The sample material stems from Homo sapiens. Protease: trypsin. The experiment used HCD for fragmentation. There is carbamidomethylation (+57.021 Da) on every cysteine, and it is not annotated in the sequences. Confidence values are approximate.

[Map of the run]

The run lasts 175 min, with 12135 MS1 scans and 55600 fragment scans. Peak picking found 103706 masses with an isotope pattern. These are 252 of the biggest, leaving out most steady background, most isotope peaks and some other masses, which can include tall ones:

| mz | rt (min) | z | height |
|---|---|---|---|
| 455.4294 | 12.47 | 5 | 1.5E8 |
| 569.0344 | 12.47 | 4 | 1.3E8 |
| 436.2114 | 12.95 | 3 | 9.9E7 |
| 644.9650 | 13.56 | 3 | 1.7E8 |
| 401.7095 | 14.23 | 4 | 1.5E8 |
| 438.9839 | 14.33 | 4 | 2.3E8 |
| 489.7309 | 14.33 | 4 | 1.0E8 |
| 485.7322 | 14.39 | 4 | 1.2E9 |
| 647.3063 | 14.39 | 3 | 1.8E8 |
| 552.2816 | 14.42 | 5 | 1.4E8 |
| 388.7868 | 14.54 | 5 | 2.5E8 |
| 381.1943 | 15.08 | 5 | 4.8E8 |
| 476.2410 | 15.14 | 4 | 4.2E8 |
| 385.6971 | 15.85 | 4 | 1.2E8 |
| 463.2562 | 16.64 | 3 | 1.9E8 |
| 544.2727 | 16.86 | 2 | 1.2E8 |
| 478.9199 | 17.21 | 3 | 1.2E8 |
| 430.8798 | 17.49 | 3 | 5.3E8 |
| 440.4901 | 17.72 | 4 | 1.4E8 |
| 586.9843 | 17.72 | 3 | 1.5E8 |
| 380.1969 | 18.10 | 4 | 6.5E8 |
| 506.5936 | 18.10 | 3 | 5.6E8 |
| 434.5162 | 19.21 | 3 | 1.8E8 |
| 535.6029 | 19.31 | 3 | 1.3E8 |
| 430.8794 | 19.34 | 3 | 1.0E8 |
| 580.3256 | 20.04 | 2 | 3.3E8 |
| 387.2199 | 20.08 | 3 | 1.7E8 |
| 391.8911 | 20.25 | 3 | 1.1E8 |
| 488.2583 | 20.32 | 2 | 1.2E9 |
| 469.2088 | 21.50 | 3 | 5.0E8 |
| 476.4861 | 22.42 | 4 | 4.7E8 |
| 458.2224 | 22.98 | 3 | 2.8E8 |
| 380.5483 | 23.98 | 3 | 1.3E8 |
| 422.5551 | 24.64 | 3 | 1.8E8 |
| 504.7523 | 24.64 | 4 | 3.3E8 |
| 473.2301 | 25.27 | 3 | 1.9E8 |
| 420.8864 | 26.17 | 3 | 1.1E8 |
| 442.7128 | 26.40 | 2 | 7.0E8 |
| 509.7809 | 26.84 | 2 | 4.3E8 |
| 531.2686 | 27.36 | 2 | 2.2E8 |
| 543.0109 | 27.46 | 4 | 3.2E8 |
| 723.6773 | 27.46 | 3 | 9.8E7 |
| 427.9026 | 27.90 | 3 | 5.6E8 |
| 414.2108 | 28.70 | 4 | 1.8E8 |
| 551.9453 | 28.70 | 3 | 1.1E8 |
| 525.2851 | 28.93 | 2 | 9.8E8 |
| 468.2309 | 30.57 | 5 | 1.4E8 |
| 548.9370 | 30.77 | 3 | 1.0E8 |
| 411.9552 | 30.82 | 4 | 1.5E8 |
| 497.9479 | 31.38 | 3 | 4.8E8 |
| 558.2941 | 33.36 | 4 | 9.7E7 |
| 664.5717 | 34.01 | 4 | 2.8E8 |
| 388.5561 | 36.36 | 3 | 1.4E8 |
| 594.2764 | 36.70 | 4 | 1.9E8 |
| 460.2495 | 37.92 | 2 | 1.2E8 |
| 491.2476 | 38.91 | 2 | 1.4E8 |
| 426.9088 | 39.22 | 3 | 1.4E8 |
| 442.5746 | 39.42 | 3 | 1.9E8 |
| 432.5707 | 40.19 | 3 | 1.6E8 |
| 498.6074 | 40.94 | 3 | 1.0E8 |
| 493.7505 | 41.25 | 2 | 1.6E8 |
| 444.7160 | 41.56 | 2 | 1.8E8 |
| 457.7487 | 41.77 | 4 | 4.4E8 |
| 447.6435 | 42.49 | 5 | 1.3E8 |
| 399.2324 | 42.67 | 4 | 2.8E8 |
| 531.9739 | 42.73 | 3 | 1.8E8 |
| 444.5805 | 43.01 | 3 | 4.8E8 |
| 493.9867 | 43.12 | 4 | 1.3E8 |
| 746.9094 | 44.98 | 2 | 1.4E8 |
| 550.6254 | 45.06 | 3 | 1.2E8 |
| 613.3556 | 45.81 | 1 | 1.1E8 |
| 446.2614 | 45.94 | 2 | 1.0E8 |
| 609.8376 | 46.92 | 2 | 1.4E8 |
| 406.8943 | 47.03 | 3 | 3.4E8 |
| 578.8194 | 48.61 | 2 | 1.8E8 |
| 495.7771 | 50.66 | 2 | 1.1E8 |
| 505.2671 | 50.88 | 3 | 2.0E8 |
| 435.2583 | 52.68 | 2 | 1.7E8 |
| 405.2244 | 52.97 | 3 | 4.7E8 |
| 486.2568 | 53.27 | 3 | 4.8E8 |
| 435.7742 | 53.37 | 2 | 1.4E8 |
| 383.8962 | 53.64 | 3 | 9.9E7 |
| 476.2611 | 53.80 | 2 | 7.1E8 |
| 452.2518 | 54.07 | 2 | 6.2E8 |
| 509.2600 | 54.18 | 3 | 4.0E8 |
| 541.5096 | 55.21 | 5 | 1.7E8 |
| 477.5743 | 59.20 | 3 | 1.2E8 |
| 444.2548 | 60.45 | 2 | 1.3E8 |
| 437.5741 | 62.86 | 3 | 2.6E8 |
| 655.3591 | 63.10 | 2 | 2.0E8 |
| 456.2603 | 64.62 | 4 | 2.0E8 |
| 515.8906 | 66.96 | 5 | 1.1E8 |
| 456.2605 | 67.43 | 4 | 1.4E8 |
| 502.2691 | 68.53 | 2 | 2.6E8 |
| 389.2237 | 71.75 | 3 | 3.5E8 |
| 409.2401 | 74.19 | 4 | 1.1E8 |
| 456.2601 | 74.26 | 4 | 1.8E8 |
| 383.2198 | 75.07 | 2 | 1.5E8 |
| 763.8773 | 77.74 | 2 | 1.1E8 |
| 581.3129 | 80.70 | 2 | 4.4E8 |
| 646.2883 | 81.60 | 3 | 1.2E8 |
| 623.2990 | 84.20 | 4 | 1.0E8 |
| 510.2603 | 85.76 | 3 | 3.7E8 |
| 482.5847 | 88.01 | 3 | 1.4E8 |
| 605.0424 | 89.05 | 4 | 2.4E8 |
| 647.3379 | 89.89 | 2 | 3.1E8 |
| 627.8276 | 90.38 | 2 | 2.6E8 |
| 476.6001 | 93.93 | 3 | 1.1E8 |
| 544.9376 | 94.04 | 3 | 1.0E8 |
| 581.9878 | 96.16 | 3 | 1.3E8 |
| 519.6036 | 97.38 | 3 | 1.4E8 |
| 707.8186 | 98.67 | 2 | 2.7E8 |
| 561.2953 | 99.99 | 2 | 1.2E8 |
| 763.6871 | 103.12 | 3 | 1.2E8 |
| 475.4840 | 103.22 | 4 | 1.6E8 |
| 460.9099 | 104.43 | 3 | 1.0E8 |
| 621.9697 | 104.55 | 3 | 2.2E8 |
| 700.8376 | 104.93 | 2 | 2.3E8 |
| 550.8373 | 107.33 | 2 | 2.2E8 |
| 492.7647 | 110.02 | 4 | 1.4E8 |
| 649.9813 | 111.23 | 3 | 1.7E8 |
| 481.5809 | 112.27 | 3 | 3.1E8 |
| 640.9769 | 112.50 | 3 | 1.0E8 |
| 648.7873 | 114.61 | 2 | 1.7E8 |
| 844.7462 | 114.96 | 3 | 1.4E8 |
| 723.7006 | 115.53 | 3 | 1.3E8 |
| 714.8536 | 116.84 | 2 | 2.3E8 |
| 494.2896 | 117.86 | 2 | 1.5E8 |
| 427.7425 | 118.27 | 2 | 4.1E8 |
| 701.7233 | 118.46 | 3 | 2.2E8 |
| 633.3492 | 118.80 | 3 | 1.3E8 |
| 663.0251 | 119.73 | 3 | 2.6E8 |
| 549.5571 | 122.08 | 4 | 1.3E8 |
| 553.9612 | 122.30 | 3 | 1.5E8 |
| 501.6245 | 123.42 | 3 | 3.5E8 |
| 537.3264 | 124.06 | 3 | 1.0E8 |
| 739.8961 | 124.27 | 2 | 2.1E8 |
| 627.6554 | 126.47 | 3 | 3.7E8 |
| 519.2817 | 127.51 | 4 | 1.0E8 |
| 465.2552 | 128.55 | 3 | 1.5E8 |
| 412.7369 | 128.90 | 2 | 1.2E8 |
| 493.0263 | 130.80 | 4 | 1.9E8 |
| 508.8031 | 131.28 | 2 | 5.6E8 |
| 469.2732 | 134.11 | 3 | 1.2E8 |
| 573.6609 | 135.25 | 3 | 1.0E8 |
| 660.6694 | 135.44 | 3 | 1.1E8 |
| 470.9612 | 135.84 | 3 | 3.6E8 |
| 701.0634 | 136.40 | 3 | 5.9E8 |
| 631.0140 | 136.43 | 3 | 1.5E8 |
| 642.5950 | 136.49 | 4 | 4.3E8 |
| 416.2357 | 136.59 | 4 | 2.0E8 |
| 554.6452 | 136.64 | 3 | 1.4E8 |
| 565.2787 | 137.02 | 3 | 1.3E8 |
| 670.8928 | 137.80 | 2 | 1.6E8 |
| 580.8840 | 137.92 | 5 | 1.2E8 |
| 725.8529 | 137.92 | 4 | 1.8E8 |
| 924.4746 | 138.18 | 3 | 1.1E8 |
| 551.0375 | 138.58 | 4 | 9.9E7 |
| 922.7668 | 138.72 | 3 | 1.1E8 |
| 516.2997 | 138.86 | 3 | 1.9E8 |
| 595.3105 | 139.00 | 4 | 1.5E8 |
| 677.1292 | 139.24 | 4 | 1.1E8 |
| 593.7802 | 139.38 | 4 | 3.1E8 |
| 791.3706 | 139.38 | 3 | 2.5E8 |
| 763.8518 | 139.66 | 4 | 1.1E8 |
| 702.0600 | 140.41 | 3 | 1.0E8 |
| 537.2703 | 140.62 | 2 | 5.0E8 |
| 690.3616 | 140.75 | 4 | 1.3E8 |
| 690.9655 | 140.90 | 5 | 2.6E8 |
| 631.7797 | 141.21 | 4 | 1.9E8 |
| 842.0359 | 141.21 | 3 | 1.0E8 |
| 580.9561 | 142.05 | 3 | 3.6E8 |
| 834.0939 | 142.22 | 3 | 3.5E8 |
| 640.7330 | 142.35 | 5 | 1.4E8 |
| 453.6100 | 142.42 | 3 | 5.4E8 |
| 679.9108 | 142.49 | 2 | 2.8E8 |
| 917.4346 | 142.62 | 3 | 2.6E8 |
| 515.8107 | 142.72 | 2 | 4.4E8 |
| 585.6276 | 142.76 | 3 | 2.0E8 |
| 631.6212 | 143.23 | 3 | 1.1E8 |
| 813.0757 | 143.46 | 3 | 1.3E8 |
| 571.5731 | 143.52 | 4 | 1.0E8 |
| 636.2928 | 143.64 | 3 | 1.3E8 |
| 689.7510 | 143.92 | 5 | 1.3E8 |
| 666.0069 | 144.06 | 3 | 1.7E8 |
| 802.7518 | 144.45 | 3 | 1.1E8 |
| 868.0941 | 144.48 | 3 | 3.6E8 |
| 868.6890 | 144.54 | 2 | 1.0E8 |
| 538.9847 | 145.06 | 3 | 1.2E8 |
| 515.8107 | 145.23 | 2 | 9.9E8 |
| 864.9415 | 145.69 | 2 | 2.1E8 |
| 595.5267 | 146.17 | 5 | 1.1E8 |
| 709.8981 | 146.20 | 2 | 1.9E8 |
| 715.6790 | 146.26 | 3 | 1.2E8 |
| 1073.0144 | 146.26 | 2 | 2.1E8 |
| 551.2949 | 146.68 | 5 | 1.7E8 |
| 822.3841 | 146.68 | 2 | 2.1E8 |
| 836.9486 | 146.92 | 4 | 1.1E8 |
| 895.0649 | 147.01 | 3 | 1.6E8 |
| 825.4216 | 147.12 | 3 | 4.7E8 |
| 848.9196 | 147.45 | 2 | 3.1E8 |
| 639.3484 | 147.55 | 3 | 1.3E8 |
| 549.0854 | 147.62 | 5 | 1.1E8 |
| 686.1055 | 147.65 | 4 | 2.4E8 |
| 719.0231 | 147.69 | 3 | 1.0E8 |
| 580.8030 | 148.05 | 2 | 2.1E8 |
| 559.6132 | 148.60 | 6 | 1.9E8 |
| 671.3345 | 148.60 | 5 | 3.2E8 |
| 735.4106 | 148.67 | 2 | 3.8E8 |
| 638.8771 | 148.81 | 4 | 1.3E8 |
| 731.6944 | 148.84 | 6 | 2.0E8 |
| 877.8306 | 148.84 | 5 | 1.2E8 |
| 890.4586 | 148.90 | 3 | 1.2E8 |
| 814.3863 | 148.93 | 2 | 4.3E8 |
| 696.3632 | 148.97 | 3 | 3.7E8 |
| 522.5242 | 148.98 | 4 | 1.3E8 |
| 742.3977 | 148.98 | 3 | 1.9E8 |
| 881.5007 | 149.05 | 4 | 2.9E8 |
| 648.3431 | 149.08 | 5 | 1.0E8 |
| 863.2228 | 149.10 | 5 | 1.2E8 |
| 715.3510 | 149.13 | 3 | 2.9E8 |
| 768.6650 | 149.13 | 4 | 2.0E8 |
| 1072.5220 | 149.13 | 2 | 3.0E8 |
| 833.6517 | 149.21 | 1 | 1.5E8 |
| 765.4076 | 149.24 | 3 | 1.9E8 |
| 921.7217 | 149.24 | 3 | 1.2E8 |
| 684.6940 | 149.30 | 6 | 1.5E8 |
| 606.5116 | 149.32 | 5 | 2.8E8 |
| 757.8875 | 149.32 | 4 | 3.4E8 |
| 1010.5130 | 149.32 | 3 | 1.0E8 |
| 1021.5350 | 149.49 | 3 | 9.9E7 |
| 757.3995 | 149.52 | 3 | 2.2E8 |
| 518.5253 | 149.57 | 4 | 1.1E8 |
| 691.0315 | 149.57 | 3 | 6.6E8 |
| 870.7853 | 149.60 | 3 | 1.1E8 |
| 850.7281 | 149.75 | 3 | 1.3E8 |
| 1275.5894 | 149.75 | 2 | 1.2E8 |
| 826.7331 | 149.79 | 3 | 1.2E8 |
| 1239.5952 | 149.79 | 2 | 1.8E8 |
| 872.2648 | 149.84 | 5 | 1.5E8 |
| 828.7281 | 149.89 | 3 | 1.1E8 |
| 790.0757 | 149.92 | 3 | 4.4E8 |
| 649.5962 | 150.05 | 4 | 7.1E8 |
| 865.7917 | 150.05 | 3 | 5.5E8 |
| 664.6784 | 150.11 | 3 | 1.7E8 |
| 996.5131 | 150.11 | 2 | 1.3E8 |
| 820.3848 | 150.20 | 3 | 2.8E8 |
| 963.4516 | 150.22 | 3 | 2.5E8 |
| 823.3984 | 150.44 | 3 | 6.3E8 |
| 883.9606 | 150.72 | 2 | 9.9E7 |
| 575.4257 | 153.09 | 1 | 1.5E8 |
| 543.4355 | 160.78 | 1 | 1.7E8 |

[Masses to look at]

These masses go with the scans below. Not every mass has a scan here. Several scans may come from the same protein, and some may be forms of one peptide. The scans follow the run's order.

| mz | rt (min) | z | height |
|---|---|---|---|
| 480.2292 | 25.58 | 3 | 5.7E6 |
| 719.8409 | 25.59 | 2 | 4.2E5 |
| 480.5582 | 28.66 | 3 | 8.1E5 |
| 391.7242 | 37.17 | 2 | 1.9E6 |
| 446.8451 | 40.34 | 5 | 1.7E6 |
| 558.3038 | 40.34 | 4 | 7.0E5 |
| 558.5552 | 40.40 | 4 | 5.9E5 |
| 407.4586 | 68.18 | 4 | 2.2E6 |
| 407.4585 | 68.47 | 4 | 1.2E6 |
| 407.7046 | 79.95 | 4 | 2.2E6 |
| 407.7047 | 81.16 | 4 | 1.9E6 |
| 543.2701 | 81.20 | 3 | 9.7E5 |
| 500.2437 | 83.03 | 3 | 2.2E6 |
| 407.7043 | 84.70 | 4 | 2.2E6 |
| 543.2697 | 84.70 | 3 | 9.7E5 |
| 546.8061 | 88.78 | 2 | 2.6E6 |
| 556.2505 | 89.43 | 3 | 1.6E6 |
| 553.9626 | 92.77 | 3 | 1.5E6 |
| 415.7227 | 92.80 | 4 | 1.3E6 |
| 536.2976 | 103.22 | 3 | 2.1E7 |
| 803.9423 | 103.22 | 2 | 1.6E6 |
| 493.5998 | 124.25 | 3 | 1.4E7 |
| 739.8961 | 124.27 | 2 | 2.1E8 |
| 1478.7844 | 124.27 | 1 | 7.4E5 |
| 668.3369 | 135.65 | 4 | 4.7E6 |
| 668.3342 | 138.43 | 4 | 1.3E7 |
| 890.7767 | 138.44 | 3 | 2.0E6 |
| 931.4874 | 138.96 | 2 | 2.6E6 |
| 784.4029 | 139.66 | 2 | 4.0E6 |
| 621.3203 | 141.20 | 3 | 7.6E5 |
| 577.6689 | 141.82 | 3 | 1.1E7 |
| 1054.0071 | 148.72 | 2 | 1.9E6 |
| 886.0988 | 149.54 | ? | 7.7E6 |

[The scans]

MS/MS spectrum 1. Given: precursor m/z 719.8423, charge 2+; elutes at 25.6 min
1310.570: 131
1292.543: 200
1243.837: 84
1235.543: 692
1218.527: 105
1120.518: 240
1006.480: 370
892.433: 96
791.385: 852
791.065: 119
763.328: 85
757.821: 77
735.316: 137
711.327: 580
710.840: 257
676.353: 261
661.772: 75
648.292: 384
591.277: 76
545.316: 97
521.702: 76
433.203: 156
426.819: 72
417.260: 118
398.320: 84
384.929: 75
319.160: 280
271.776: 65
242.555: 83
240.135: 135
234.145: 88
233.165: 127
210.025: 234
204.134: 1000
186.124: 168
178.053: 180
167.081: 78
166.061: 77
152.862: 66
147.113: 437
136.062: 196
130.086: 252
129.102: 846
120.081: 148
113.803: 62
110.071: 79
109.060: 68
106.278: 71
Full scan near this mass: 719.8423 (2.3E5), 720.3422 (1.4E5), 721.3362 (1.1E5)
Peptide candidates:
1. IFRQMDTNNDGK: almost certain
Ion assignments:
y2 204.134
b6 791.385
y1-H2O 129.102
b10 1235.543
p-NH3++ 711.327
y1 147.113
y6 648.292
b8 1006.480
y3 319.160
b5 676.353
p-H2O++ 710.840
y1-NH3 130.086
b9 1120.518
y2-H2O 186.124
y4 433.203
Imm-F 120.081
a2 233.165
b3 417.260
b10-NH3 1218.527
b4 545.316
b7 892.433
y7 763.328

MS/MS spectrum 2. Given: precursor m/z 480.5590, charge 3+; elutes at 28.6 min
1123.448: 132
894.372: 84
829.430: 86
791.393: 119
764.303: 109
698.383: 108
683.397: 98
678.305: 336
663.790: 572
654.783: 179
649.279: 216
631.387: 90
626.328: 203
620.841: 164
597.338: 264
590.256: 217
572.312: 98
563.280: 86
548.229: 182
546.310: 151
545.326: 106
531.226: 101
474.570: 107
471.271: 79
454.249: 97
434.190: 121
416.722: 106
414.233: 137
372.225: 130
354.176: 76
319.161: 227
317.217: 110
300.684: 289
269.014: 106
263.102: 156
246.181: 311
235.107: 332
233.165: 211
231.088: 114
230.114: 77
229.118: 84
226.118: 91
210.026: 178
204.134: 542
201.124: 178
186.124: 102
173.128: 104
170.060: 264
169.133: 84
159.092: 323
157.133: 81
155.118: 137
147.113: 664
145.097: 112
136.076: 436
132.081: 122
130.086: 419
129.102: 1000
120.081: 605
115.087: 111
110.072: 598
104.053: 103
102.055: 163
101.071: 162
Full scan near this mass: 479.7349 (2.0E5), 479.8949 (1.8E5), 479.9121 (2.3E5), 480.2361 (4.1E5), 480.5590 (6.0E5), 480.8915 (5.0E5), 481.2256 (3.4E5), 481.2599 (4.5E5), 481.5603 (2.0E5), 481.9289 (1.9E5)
Compared with scan 1, this peptide measures about 0.99 Da heavier. Recurring here: scan 1's b6, y1, y2 and y3. Moved by the same mass: that scan's y4 to 434.190, y6 to 649.279, y7 to 764.303.
Peptide candidates:
1. IFRQMDTNN(+0.98)DGK: highly likely
Ion assignments:
y1-H2O 129.102
y1 147.113
Imm-F 120.081
y11++ 663.790
y2 204.134
y1-NH3 130.086
y3 319.161
y10++ 590.256
y6 649.279
a2 233.165
y5 548.229
y11-H2O++ 654.783
Imm-Q 101.071
y4 434.190
b6 791.393
y7 764.303
Imm-M 104.053
y2-H2O 186.124
internal-FRQM 563.280

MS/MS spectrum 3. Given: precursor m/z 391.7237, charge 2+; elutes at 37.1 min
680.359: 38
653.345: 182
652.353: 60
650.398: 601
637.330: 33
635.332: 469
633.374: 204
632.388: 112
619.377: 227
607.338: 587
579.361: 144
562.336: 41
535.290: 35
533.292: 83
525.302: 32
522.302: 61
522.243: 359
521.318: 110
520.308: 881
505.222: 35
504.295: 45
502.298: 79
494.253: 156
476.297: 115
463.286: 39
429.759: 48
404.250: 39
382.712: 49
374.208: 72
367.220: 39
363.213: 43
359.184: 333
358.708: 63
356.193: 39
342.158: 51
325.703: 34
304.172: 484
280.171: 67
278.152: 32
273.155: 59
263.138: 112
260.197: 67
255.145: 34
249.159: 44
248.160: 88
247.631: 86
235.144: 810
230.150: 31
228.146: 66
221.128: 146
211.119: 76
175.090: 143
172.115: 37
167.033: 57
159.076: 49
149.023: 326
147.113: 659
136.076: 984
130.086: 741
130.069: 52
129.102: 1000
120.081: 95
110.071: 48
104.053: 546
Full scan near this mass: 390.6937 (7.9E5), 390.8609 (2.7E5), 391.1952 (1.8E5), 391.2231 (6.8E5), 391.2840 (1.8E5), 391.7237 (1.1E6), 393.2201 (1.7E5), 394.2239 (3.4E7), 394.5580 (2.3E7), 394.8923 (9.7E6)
Peptide candidates:
1. YVGSKTK: highly likely
Ion assignments:
y1-H2O 129.102
Imm-Y 136.076
y5 520.308
a2 235.144
y1-NH3 130.086
y1 147.113
y6 619.377
b2 263.138
y2 248.160
y5-H2O 502.298
internal-GSK 273.155
y4 463.286
b5 535.290
internal-GSK-H2O 255.145
y2-H2O 230.150

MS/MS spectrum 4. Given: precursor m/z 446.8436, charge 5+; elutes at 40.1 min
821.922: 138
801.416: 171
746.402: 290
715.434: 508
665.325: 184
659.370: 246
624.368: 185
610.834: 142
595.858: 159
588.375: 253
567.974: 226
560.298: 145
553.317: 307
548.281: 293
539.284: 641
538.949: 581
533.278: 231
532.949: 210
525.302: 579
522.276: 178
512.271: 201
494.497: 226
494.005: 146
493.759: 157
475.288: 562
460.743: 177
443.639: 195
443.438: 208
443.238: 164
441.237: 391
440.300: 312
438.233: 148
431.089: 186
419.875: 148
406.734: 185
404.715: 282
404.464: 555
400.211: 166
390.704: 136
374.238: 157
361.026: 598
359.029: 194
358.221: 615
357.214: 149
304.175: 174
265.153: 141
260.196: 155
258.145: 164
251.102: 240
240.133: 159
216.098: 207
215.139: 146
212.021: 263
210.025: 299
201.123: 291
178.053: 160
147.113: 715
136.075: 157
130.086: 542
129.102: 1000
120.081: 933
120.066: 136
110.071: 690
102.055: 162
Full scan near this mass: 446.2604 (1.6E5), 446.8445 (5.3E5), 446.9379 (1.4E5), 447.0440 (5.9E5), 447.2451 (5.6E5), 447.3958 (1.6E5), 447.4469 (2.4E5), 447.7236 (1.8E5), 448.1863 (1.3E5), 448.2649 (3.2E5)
Peptide candidates:
1. FRHAQGTVLHRDSHITNLK: almost certain
Ion assignments:
y1-H2O 129.102
Imm-F 120.081
y1 147.113
Imm-H 110.071
y4 475.288
y1-NH3 130.086
b3 441.237
b14+++ 548.281
y5 588.375
p-NH3^5 443.438
b4 512.271
p-NH3^5 iso1 443.639
y7++ 406.734
internal-LHRD 522.276
b2 304.175
p-H2O^5 443.238
internal-GTV 258.145
internal-GTV-H2O 240.133
y3 374.238
y2 260.196
y3-NH3 357.214
y10++ 610.834
b14++ 821.922
b7-H2O++ 390.704

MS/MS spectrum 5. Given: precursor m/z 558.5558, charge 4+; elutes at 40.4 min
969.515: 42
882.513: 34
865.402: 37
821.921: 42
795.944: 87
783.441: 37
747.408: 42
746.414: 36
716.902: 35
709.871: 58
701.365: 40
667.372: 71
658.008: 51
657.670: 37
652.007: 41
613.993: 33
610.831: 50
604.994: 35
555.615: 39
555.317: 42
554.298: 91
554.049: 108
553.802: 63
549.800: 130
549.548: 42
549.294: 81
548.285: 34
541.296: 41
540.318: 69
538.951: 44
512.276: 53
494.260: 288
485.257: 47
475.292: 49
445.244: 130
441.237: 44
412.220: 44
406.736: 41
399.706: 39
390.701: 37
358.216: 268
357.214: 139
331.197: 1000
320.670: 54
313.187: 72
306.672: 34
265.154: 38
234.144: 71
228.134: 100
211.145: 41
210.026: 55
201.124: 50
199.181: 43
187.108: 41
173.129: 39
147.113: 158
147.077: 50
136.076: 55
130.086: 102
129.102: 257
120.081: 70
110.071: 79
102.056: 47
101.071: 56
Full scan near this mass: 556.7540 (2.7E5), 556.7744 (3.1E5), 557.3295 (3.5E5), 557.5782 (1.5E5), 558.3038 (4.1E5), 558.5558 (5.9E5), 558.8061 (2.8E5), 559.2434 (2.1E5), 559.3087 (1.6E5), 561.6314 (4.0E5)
Peptide candidates:
1. FRHAQGTVLHRDSHITNLK picked at isotope +1: almost certain
Ion assignments:
b4-H2O 494.260
y1-H2O 129.102
y1 147.113
y3-NH3 357.214
y11+++ 445.244
p-NH3++++ 554.049
y1-NH3 130.086
p-NH3++++ iso1 554.298
y14++ 795.944
Imm-H 110.071
y11++ 667.372
Imm-F 120.081
p-H2O++++ 553.802
b12++ 709.871
Imm-Q 101.071
b5++ 320.670
b4 512.276
b17+++ iso1 658.008
y10++ 610.831
y4 475.292
b3 441.237
b14++ 821.921
y7++ 406.736
b12-NH3++ 701.365
b7++ 399.706
b17+++ 657.670
b7-H2O++ 390.701
y12++ 716.902
b14+++ 548.285

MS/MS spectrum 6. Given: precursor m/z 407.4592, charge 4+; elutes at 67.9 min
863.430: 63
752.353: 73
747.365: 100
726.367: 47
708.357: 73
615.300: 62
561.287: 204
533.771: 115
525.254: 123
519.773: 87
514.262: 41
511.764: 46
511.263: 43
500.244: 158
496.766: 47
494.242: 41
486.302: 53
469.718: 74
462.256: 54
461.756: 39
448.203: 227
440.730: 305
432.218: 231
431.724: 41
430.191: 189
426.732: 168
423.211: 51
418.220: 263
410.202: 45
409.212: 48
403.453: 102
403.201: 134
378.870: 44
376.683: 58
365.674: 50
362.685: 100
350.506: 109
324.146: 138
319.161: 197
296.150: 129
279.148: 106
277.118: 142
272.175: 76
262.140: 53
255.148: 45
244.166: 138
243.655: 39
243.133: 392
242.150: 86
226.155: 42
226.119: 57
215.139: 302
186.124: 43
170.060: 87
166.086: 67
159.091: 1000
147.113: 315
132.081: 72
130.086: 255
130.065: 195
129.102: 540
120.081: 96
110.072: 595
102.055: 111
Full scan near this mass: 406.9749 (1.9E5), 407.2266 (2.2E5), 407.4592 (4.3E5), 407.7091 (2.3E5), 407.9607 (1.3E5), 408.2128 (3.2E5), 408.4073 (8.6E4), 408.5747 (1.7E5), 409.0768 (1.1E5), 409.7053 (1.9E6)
Peptide candidates:
1. KNRGWTHWIEGDK: almost certain
Ion assignments:
Imm-W 159.091
Imm-H 110.072
y1-H2O 129.102
internal-IE 243.133
y1 147.113
b7++ 440.730
internal-IE-CO 215.139
y1-NH3 130.086
b7-NH3++ 432.218
y4 448.203
y5 561.287
y3 319.161
y4-H2O 430.191
y12+++ 500.244
internal-HW 324.146
p-NH3++++ 403.201
internal-HW-CO 296.150
b8-NH3++ 525.254
b8++ 533.771
Imm-E 102.055
p-NH3++++ iso1 403.453
y6 747.365
b7-NH3 863.430
b2-NH3 226.119
y2 262.140
y6-NH3++ 365.674
b6-NH3 726.367
b12+++ 494.242
b7-H2O++ 431.724

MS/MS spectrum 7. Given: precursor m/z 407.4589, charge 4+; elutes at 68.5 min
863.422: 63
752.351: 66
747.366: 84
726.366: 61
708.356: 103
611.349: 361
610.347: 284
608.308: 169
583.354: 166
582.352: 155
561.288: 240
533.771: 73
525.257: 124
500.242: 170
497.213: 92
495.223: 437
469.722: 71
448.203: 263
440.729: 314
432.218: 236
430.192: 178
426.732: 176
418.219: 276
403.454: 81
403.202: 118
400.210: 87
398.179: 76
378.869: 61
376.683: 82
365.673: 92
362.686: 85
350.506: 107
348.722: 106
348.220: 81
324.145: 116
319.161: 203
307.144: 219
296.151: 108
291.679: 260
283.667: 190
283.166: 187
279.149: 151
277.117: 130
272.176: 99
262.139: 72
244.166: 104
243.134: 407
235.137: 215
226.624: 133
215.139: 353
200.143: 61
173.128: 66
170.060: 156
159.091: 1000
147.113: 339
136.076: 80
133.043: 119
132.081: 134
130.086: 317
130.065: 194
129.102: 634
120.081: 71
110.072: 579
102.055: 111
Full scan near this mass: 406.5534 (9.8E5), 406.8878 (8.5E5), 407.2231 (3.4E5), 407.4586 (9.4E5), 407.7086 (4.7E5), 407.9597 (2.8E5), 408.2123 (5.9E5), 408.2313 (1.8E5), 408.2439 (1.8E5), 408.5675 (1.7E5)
Same precursor as scan 6. Recurring here: scan 6's b8++, y1, y2, y3, y4, y5, y6 and y12+++.
Peptide candidates:
1. KNRGWTHWIEGDK: almost certain
Ion assignments:
Imm-W 159.091
y1-H2O 129.102
Imm-H 110.072
y1 147.113
y1-NH3 130.086
b7++ 440.729
y4 448.203
y5 561.288
b7-NH3++ 432.218
y3 319.161
y4-H2O 430.192
y12+++ 500.242
b8-NH3++ 525.257
p-NH3++++ 403.202
Imm-E 102.055
y6-NH3++ 365.673
internal-RGW 400.210
y6 747.366
p-NH3++++ iso1 403.454
b8++ 533.771
y2 262.139
b7-NH3 863.422
b6-NH3 726.366

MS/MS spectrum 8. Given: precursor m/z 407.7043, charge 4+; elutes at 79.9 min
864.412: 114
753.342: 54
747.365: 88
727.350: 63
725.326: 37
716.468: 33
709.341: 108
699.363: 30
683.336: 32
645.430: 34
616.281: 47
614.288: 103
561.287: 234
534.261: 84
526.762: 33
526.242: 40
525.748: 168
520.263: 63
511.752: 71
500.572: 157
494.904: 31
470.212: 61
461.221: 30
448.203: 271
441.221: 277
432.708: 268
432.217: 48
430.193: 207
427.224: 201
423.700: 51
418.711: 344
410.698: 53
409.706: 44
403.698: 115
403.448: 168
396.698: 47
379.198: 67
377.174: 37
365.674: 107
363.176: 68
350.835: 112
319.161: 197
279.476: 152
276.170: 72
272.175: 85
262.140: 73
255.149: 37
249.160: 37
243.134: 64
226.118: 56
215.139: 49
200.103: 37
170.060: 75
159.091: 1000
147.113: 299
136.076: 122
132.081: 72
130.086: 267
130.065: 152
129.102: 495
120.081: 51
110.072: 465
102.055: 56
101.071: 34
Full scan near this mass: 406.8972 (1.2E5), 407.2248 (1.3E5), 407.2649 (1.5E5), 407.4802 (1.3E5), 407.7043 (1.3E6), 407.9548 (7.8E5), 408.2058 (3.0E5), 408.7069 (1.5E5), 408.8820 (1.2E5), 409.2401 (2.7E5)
Against scan 6, this peptide measures about 0.98 Da heavier. Recurring here: that scan's y1, y2, y3, y4, y5 and y6. Shifted by that mass, divided by the ion's charge: that scan's b7++ to 441.221, b8++ to 534.261, y12+++ to 500.572.
Peptide candidates:
1. KN(+0.98)RGWTHWIEGDK: more likely than not
Ion assignments:
Imm-W 159.091
y1-H2O 129.102
Imm-H 110.072
y1 147.113
b7++ 441.221
y4 448.203
b7-NH3++ 432.708
y1-NH3 130.086
y5 561.287
y4-H2O 430.193
y3 319.161
p-NH3++++ 403.448
b8-NH3++ 525.748
y12+++ 500.572
p-NH3++++ iso1 403.698
b7-NH3 864.412
y6-NH3++ 365.674
y6 747.365
b8++ 534.261
y2 262.140
internal-IE 243.134
b6-NH3 727.350
b2-H2O 226.118
Imm-E 102.055
internal-IE-CO 215.139
b7-H2O++ 432.217

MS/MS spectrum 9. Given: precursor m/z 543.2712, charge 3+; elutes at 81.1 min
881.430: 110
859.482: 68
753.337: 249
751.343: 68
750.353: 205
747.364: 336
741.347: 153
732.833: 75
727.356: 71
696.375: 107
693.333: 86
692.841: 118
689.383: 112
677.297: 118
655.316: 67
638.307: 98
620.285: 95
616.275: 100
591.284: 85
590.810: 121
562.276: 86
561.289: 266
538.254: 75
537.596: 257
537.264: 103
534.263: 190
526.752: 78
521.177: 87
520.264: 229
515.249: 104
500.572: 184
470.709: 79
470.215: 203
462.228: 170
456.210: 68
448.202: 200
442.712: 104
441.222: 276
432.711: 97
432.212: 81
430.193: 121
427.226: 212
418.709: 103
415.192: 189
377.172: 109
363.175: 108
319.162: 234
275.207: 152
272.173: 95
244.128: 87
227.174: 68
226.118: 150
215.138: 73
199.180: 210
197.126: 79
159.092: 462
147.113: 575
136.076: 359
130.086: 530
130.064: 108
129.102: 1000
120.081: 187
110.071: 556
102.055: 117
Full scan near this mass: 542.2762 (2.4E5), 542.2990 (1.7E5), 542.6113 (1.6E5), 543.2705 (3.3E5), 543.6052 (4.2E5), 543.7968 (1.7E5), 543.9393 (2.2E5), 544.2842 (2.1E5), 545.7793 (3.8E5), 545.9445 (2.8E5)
Relative to scan 6, the neutral mass is about 0.98 Da heavier. Shared peaks include scan 6's y1, y3, y4, y5 and y6. Shifted by that mass, divided by the ion's charge: that scan's b7++ to 441.222, b8++ to 534.263, y12+++ to 500.572.
Peptide candidates:
1. KN(+0.98)RGWTHWIEGDK: highly likely
Ion assignments:
y1-H2O 129.102
y1 147.113
Imm-H 110.071
y1-NH3 130.086
Imm-W 159.092
y6 747.364
b7++ 441.222
y5 561.289
p-NH3+++ 537.596
y3 319.162
y12++ 750.353
y4 448.202
b8++ 534.263
y12+++ 500.572
y11+++ 462.228
b12++ 741.347
b2-H2O 226.118
y4-H2O 430.193
b9++ 590.810
y11++ 692.841
Imm-E 102.055
b7 881.430
y7++ 442.712
p-H2O+++ 537.264
b7-NH3++ 432.711
b2 244.128
b7-H2O++ 432.212
b12-NH3++ 732.833
b6-NH3 727.356
b10++ 655.316

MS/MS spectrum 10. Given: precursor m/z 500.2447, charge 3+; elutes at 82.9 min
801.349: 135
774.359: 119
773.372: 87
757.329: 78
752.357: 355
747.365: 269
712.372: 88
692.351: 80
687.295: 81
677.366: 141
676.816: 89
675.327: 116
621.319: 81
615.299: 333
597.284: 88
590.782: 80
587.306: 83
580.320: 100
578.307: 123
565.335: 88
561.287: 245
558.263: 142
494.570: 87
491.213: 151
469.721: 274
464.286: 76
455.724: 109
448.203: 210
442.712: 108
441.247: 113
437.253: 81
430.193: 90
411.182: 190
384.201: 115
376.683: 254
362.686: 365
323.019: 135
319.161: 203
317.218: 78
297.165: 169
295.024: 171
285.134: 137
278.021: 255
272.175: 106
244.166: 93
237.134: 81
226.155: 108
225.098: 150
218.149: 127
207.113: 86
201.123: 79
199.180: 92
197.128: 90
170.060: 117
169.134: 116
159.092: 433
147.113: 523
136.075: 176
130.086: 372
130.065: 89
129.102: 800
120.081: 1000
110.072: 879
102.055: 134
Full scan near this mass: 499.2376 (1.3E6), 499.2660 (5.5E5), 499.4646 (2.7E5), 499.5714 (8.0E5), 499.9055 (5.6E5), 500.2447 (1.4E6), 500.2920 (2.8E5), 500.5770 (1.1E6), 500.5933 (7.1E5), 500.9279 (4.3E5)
Compared with scan 7, the neutral mass is about 128.09 Da lighter. Shared peaks include scan 7's y1, y3, y4, y5 and y6. Moved by the same mass, divided by the ion's charge: that scan's b7++ to 376.683 (b6++ here), b8++ to 469.721 (b7++ here).
Peptide candidates:
1. NRGWTHWIEGDK: almost certain
Ion assignments:
Imm-H 110.072
y1-H2O 129.102
y1 147.113
Imm-W 159.092
y1-NH3 130.086
b6 752.357
b5 615.299
b7++ 469.721
y6 747.365
b6++ 376.683
y5 561.287
y4 448.203
y3 319.161
Imm-E 102.055
y7++ 442.712
y4-H2O 430.193
b11++ 676.816
b5-H2O 597.284
p-NH3+++ 494.570
a5 587.306
b9++ 590.782

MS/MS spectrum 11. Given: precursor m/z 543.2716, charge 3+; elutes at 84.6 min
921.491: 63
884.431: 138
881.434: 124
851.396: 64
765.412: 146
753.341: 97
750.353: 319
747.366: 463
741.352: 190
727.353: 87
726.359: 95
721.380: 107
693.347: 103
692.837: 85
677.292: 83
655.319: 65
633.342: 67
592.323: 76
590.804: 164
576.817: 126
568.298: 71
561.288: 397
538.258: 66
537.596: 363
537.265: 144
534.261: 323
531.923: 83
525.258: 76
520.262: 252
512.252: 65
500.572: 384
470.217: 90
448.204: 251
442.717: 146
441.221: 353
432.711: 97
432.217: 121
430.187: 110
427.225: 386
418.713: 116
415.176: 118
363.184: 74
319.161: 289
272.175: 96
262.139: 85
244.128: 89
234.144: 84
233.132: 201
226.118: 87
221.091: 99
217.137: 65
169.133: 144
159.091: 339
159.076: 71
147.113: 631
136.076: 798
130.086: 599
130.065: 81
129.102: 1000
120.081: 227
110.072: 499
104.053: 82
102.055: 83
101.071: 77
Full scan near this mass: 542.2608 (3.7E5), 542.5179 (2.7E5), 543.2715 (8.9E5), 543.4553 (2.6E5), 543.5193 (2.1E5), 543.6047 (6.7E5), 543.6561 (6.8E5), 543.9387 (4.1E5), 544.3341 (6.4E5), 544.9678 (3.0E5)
Same precursor as scan 9, but 4 min later. The peaks in common include scan 9's y3, y4, y5, y6, y7++, y11++, y12++ and y12+++.
Peptide candidates:
1. KN(+0.98)RGWTHWIEGDK: almost certain
Ion assignments:
y1-H2O 129.102
y1 147.113
y1-NH3 130.086
Imm-H 110.072
y6 747.366
y5 561.288
y12+++ 500.572
p-NH3+++ 537.596
b7++ 441.221
Imm-W 159.091
b8++ 534.261
y12++ 750.353
y3 319.161
y4 448.204
b12++ 741.352
b9++ 590.804
y7++ 442.717
p-H2O+++ 537.265
y7 884.431
b7 881.434
b7-H2O++ 432.217
y4-H2O 430.187
b7-NH3++ 432.711
b6-H2O 726.359
b2 244.128
b2-H2O 226.118
b6-NH3 727.353
y11++ 692.837
y2 262.139
Imm-E 102.055
b8-H2O++ 525.258
b10++ 655.319

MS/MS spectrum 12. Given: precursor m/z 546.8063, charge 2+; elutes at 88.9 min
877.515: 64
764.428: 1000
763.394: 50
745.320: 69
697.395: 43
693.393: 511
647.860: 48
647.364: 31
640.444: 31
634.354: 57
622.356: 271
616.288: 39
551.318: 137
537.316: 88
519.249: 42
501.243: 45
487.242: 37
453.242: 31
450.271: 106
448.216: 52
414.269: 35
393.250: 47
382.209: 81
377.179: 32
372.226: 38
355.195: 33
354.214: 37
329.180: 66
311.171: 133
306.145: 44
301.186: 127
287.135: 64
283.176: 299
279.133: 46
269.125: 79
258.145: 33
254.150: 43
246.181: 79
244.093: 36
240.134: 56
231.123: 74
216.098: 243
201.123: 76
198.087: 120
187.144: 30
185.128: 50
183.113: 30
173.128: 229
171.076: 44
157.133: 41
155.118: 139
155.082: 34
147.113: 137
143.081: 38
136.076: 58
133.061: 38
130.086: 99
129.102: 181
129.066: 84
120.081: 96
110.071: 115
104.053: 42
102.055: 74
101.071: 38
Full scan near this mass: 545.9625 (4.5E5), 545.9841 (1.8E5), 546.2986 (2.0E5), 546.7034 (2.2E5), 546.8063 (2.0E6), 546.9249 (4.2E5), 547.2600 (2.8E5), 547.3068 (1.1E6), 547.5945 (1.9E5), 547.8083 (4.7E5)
Peptide candidates:
1. AGSIAAATGFVK: almost certain
Ion assignments:
y8 764.428
y7 693.393
y6 622.356
b3 216.098
internal-SI-CO 173.128
y1-H2O 129.102
y1 147.113
y5 551.318
b4-H2O 311.171
a4 301.186
b3-H2O 198.087
y4 450.271
y1-NH3 130.086
Imm-F 120.081
b2 129.066
b5-H2O 382.209
y2 246.181
internal-SI 201.123
b4 329.180
y9 877.515
internal-GSI-H2O 240.134
internal-IA 185.128
y3 393.250
internal-TGF 306.145
internal-IA-CO 157.133
a2 101.071
internal-AA 143.081
internal-GSI 258.145
internal-ATGF 377.179
b6-H2O 453.242
internal-SI-H2O 183.113

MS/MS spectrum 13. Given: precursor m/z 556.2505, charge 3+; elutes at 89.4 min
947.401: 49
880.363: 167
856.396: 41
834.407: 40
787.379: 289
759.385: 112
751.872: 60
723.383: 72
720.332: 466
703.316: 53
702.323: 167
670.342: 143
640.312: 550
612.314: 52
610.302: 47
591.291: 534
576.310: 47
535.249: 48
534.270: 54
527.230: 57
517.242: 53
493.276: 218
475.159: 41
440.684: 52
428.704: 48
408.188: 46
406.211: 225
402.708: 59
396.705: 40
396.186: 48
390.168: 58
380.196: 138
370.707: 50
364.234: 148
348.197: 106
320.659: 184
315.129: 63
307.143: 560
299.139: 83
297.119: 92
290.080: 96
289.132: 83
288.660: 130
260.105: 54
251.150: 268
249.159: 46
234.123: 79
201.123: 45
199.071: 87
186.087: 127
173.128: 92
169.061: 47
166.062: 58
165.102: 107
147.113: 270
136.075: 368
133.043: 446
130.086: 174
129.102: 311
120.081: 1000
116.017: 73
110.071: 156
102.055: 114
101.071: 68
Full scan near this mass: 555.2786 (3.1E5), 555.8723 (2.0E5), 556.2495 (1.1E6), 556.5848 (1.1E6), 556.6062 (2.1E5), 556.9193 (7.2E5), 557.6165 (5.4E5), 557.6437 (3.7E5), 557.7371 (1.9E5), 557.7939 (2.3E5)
Peptide candidates:
1. LHLEM(+15.99)FCEGQVCK: almost certain
Ion assignments:
Imm-F 120.081
y2 307.143
b5 640.312
y5 591.291
y6 720.332
Imm-C(cam) 133.043
y1-H2O 129.102
b6 787.379
y1 147.113
b2 251.150
y3 406.211
b4 493.276
b5++ 320.659
y1-NH3 130.086
y7 880.363
y6-H2O 702.323
Imm-H 110.071
b3 364.234
internal-GQ 186.087
Imm-E 102.055
a6 759.385
internal-CE 290.080
internal-EGQ-H2O 297.119
y2-H2O 289.132
b6-CH4SO 723.383
Imm-Q 101.071
internal-EGQ 315.129
internal-LEM(+15.99) 390.168
internal-HLEM(+15.99) 527.230
y4 534.270
internal-VC 260.105
y4-NH3 517.242
y7++ 440.684
a5 612.314
b7 947.401
b5-CH4SO 576.310
internal-CEGQ 475.159

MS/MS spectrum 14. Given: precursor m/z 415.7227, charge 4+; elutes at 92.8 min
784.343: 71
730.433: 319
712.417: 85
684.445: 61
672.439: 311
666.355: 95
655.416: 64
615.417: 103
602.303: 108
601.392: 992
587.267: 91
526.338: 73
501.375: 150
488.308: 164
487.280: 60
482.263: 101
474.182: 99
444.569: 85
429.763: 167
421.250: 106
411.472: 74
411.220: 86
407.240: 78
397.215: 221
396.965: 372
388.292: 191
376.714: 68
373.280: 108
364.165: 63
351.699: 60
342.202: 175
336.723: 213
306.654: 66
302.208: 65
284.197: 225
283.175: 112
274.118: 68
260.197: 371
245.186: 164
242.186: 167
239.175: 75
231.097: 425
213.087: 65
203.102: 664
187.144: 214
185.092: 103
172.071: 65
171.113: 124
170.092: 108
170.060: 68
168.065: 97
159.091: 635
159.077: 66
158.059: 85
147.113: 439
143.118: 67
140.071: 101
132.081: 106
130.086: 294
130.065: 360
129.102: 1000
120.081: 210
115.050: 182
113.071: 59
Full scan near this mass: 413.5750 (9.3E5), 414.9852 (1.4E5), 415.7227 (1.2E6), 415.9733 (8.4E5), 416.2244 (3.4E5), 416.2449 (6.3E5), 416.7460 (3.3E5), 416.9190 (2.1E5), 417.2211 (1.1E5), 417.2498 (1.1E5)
Peptide candidates:
1. GGTLKDDDWGNIKIK: almost certain
Ion assignments:
y1-H2O 129.102
Imm-W 159.091
y1 147.113
y2 260.197
y6 672.439
y1-NH3 130.086
y6++ 336.723
y3 388.292
b2 115.050
y7++ 429.763
y2-H2O 242.186
y4 501.375
y10++ 602.303
y7-NH3++ 421.250
y5 615.417
y12+++ 482.263
internal-KDDD 474.182
y11++ 666.355
p-H2O++++ 411.220
y11+++ 444.569
p-H2O++++ iso1 411.472
b8-H2O 784.343
y6-NH3 655.416
y8++ 487.280

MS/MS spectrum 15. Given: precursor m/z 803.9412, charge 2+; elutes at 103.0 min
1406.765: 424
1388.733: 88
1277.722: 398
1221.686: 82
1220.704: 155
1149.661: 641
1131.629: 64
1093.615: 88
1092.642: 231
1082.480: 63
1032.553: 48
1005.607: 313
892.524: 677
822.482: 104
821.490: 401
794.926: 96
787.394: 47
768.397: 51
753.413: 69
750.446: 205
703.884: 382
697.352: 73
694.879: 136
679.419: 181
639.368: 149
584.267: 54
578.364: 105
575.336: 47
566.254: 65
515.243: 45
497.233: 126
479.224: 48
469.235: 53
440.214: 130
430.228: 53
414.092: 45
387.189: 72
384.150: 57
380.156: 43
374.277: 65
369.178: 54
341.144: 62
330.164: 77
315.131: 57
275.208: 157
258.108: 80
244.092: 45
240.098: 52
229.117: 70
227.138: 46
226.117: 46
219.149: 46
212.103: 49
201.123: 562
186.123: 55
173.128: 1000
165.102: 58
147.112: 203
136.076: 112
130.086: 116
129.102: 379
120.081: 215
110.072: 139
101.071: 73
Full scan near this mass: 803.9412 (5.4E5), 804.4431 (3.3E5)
Peptide candidates:
1. TVEGAGSIAAATGFVKK: almost certain
Ion assignments:
a2 173.128
y9 892.524
y12 1149.661
b2 201.123
y15 1406.765
y8 821.490
y14 1277.722
y15++ 703.884
y1-H2O 129.102
y10 1005.607
y11 1092.642
Imm-F 120.081
y7 750.446
y1 147.112
y6 679.419
y2 275.208
y13 1220.704
y14++ 639.368
y15-H2O++ 694.879
b5-H2O 440.214
b6-H2O 497.233
y1-NH3 130.086
y5 578.364
internal-EGA 258.108
b3 330.164
b8-H2O 697.352
b4 387.189
internal-VE 229.117
y16++ 753.413
y3 374.277
internal-EGAG 315.131
b4-H2O 369.178
b7-H2O 584.267
internal-EGA-H2O 240.098
b9-H2O 768.397
y12++ 575.336
b6 515.243

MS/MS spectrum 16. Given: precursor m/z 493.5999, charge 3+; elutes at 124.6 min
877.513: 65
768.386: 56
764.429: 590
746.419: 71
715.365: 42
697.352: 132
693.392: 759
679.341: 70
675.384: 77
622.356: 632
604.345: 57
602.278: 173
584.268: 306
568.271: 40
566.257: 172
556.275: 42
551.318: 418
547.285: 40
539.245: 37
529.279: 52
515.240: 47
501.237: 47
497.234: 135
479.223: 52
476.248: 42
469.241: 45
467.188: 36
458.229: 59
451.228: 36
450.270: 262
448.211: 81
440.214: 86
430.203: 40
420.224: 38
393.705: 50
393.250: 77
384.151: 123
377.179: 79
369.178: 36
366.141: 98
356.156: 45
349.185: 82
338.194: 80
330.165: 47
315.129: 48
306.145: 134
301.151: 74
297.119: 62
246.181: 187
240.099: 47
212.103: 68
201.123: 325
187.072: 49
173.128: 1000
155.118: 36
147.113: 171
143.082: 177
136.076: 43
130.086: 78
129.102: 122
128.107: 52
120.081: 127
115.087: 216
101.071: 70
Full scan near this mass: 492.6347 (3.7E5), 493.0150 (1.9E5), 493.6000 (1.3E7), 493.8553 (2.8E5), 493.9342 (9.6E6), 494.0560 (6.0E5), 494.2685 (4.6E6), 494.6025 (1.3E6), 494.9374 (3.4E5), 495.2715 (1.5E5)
Relative to scan 15, the neutral mass is about 128.09 Da lighter. Recurring here: scan 15's b2, b3, b6 and y1. Shifted by that mass: that scan's y3 to 246.181 (y2 here), y5 to 450.270 (y4 here), y6 to 551.318 (y5 here), y7 to 622.356 (y6 here), y8 to 693.392 (y7 here).
Peptide candidates:
1. TVEGAGSIAAATGFVK: almost certain
Ion assignments:
a2 173.128
y7 693.392
y6 622.356
y8 764.429
y5 551.318
b2 201.123
b7-H2O 584.268
y4 450.270
internal-AA-CO 115.087
y2 246.181
internal-AA 143.082
b7 602.278
y1 147.113
b6-H2O 497.234
internal-TGF 306.145
b8-H2O 697.352
Imm-F 120.081
y1-H2O 129.102
b5-H2O 440.214
y7-H2O++ 338.194
internal-ATGF 377.179
y1-NH3 130.086
y3 393.250
y7-H2O 675.384
internal-AATG 301.151
y8-H2O 746.419
y9 877.513
b5 458.229
y6-H2O 604.345
b9-H2O 768.386
internal-EG 187.072
internal-EGAG 315.129
b3 330.165
b6 515.240
b8 715.365
b4-H2O 369.178

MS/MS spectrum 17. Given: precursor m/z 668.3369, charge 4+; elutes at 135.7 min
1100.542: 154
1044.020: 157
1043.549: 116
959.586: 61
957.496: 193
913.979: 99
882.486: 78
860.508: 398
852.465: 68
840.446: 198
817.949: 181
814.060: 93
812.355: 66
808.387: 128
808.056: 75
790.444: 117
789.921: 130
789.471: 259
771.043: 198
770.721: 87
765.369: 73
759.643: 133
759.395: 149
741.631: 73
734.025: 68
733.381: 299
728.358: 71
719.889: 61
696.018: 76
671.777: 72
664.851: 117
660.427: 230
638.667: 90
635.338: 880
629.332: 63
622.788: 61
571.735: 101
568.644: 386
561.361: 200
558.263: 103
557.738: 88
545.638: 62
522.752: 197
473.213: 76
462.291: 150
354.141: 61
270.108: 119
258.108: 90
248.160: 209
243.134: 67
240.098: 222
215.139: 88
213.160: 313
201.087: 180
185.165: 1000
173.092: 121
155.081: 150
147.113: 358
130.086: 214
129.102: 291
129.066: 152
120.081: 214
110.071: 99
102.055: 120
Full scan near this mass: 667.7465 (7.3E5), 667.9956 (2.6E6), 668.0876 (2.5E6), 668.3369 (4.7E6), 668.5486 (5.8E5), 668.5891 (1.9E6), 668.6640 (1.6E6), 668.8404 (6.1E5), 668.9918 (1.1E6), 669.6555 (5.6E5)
Peptide candidates:
1. VIEQNGDSFTIHTNSSLRNYFVK picked at isotope +1: more likely than not
2. VIEQN(+0.98)GDSFTIHTNSSLRNYFVK: less likely
Deamidation and a 13C precursor both add about 1 Da.
Ion assignments for the leading candidate:
a2 185.165
y1 147.113
b2 213.160
y12++ 733.381
y1-H2O 129.102
Imm-F 120.081
y1-NH3 130.086
y14++ 840.446
y16++ 957.496
y19++ 1100.542
y13++ 789.921
Imm-E 102.055
y11++ 664.851
Imm-H 110.071
y15++ 913.979
y16+++ 638.667
y18+++ 696.018
y19+++ 734.025

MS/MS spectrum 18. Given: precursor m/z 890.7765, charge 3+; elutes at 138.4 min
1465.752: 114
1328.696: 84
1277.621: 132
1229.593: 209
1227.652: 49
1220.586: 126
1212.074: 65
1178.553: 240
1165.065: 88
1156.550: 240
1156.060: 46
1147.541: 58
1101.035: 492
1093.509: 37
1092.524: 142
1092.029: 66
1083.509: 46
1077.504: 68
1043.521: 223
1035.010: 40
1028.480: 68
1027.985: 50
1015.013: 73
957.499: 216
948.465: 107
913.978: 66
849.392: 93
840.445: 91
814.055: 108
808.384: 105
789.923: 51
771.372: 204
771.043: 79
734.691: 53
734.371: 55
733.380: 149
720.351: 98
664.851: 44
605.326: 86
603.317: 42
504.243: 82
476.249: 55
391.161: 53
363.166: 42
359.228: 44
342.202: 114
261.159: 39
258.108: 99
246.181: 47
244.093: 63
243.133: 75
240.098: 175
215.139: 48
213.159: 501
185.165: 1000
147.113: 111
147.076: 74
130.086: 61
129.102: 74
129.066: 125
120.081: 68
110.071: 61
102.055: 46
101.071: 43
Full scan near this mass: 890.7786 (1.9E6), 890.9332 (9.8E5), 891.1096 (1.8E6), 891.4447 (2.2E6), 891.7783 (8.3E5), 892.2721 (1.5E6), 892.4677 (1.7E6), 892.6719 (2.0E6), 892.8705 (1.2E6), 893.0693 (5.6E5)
Peptide candidates:
1. VIEQN(+0.98)GDSFTIHTNSSLRNYFVK: almost certain
Ion assignments:
a2 185.165
b2 213.159
y19++ 1101.035
y20-NH3++ 1156.550
y18++ 1043.521
y16++ 957.499
y21++ 1229.593
internal-EQ-H2O 240.098
y12++ 733.380
y19-NH3++ 1092.524
y22-NH3++ 1277.621
y21-H2O++ 1220.586
b3 342.202
y12 1465.752
y1 147.113
internal-EQ 258.108
y14++ 840.445
y20++ 1165.065
y10-H2O++ 605.326
y11 1328.696
internal-IE 243.133
y1-H2O 129.102
y17++ 1015.013
Imm-F 120.081
y19-H2O++ 1092.029
y15++ 913.978
internal-QN(+0.98) 244.093
y1-NH3 130.086
Imm-H 110.071
y13++ 789.923
y10 1227.652
internal-TI 215.139
y2 246.181
Imm-E 102.055
y20-H2O++ 1156.060
y11++ 664.851
Imm-Q 101.071
y18-NH3++ 1035.010

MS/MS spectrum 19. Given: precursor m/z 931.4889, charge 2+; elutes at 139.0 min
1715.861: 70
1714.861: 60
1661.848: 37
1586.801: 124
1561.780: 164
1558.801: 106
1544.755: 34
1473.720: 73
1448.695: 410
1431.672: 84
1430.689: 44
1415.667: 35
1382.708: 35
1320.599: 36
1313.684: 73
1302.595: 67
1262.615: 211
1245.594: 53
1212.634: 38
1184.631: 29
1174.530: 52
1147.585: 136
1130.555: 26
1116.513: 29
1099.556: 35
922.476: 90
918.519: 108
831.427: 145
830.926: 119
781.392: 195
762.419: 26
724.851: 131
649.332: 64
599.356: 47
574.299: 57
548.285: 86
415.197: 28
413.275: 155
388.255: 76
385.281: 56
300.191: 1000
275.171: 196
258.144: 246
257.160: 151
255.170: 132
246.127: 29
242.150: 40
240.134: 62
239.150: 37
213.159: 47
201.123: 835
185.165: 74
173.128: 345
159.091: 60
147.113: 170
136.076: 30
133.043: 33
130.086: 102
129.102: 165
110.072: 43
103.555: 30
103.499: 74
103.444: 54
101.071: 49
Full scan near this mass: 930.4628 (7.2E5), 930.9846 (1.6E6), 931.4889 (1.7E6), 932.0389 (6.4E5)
Peptide candidates:
1. SLVIWDNDRLTCIQK picked at isotope +1: almost certain
Ion assignments:
b3 300.191
b2 201.123
y11 1448.695
a2 173.128
y2-NH3 258.144
y10 1262.615
y2 275.171
y12++ 781.392
y1 147.113
y1-H2O 129.102
y12 1561.780
b4 413.275
y2-H2O 257.160
y13++ iso1 831.427
y9 1147.585
y11++ 724.851
b13 1586.801
y13++ 830.926
y7 918.519
a13 1558.801
y1-NH3 130.086
p-NH3++ 922.476
y4 548.285
y11-NH3 1431.672
y3 388.255
internal-LV-CO 185.165
b11 1313.684
b12 1473.720
b14 iso1 1715.861
y5 649.332
b14 1714.861
Imm-W 159.091
y9++ 574.299
a4 385.281
y10-NH3 1245.594
Imm-Q 101.071
internal-LV 213.159
b5 599.356
y11-H2O 1430.689
internal-IQ 242.150
b10 1212.634
b9 1099.556
y12-NH3 1544.755
Imm-C(cam) 133.043
internal-IWD 415.197
y6 762.419
y9-NH3 1130.555

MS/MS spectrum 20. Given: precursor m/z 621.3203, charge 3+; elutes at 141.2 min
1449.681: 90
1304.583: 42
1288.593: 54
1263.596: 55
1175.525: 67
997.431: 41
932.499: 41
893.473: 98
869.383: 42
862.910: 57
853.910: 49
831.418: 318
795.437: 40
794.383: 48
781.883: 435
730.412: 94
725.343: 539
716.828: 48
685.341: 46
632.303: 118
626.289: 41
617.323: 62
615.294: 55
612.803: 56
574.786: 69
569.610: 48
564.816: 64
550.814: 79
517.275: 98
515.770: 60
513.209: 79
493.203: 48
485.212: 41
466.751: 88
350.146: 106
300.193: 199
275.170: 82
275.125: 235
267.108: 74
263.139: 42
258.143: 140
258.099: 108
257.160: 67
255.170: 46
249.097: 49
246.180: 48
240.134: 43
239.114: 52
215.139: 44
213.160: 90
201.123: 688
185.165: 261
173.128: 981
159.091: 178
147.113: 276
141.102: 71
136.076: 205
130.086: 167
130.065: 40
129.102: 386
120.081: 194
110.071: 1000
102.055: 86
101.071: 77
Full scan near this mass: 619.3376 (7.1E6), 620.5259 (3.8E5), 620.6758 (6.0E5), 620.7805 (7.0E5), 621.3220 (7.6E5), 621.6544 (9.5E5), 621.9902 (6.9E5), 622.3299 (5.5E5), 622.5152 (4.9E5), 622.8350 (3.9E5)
Peptide candidates:
1. SLVIWDN(+0.98)DRLTCIQK: almost certain
Ion assignments:
a2 173.128
b2 201.123
y11++ 725.343
y12++ 781.883
y1-H2O 129.102
y13++ 831.418
y1 147.113
internal-LV-CO 185.165
b3 300.193
Imm-W 159.091
y1-NH3 130.086
y2-NH3 258.143
y10++ 632.303
y8++ 517.275
y11 1449.681
internal-LV 213.160
y2 275.170
Imm-Q 101.071
y9++ 574.786
y2-H2O 257.160
y10 1263.596
y11-NH3++ 716.828
internal-LT 215.139

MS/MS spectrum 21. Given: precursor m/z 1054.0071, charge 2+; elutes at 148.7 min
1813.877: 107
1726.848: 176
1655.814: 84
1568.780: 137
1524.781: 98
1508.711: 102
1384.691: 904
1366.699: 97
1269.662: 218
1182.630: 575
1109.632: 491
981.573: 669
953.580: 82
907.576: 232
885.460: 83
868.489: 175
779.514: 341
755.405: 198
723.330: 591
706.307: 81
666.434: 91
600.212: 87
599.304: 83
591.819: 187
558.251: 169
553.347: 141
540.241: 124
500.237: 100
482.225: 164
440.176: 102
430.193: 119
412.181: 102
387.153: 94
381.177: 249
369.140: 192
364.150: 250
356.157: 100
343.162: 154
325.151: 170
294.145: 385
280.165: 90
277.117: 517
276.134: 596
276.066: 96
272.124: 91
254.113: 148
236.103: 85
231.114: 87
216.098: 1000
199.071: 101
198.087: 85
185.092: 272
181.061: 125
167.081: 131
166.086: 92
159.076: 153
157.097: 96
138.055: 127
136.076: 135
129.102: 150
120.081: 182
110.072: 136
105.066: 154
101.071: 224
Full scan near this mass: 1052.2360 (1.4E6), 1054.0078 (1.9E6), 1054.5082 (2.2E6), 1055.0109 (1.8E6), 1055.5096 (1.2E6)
Peptide candidates:
1. SDPSIVRLLQCDPSSASQF: almost certain
Ion assignments:
internal-SQ 216.098
b12 1384.691
b9 981.573
y2-H2O 276.134
y7 723.330
y2-NH3 277.117
b10 1109.632
y2 294.145
internal-PS 185.092
y3-NH3 364.150
y3 381.177
Imm-Q 101.071
b11 1269.662
b7 755.405
b4-H2O 369.140
Imm-F 120.081
b16 1726.848
b8 868.489
internal-PSSASQ 558.251
b5-H2O 482.225
internal-PSSA 343.162
internal-SA 159.076
internal-PSIVR 553.347
b14 1568.780
internal-PS-H2O 167.081
internal-PSSAS 430.193
b17 1813.877
y13 1508.711
b5 500.237
internal-CD 276.066
internal-PS-CO 157.097
b4 387.153
y1 166.086
a3 272.124
internal-PSIVRL 666.434
internal-SQ-H2O 198.087
b15 1655.814
b6 599.304
a9 953.580
y7-NH3 706.307

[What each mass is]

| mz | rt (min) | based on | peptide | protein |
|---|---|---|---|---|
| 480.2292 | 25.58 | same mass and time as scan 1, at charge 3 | IFRQMDTNNDGK | HPCAL1 (or a close relative) |
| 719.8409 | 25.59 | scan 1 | IFRQMDTNNDGK | HPCAL1 (or a close relative) |
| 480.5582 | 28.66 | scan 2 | IFRQMDTNN(+0.98)DGK | HPCAL1 (or a close relative) |
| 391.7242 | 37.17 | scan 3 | YVGSKTK | SNCA |
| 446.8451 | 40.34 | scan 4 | FRHAQGTVLHRDSHITNLK | CORO7 |
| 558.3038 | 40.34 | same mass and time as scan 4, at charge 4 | FRHAQGTVLHRDSHITNLK | CORO7 |
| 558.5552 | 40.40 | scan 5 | FRHAQGTVLHRDSHITNLK picked at isotope +1 | CORO7 |
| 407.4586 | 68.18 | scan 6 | KNRGWTHWIEGDK | RBP7 |
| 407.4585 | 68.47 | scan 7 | KNRGWTHWIEGDK | RBP7 |
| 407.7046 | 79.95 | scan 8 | KN(+0.98)RGWTHWIEGDK (uncertain) | RBP7, if the peptide is right |
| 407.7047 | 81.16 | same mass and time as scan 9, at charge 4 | KN(+0.98)RGWTHWIEGDK | RBP7 |
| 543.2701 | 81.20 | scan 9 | KN(+0.98)RGWTHWIEGDK | RBP7 |
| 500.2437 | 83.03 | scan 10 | NRGWTHWIEGDK | RBP7 |
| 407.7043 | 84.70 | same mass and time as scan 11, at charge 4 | KN(+0.98)RGWTHWIEGDK | RBP7 |
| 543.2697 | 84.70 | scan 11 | KN(+0.98)RGWTHWIEGDK | RBP7 |
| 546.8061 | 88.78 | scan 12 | AGSIAAATGFVK | SNCA |
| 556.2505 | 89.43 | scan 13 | LHLEM(+15.99)FCEGQVCK | RBP7 |
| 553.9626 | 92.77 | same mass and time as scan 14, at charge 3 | GGTLKDDDWGNIKIK | USP14 |
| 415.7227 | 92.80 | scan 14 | GGTLKDDDWGNIKIK | USP14 |
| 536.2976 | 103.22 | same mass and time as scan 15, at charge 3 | TVEGAGSIAAATGFVKK | SNCA |
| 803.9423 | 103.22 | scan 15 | TVEGAGSIAAATGFVKK | SNCA |
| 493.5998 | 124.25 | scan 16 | TVEGAGSIAAATGFVK | SNCA |
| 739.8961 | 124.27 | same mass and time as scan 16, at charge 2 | TVEGAGSIAAATGFVK | SNCA |
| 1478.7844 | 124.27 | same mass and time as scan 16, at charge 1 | TVEGAGSIAAATGFVK | SNCA |
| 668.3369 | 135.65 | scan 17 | VIEQNGDSFTIHTNSSLRNYFVK picked at isotope +1 (uncertain) | RBP7 |
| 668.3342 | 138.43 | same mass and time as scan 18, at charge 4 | VIEQN(+0.98)GDSFTIHTNSSLRNYFVK | RBP7 |
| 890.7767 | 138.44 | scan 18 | VIEQN(+0.98)GDSFTIHTNSSLRNYFVK | RBP7 |
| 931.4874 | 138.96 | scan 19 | SLVIWDNDRLTCIQK picked at isotope +1 | RBP7 |
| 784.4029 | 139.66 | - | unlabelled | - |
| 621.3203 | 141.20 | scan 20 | SLVIWDN(+0.98)DRLTCIQK | RBP7 |
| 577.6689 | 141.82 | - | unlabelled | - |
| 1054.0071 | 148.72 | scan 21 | SDPSIVRLLQCDPSSASQF | HPCAL1 (or a close relative) |
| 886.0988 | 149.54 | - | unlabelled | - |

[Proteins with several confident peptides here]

- Scans 1, 2 and 21: 2 peptides of Hippocalcin-like protein 1 (HPCAL1, P37235). These scans cover residues 152-163 and 175-193 of its 193 residues. Each could also come from a close relative.
- Scans 3, 12, 15 and 16: 4 peptides of Alpha-synuclein (SNCA, P37840). These scans cover residues 39-45 and 81-97 of its 140 residues.
- Scans 6, 7, 9, 10, 11, 13, 17, 18, 19 and 20: 5 peptides of Retinoid-binding protein 7 (RBP7, Q96R05). These scans cover residues 42-64, 85-99 and 103-128 of its 134 residues. Scan 8 may belong here too.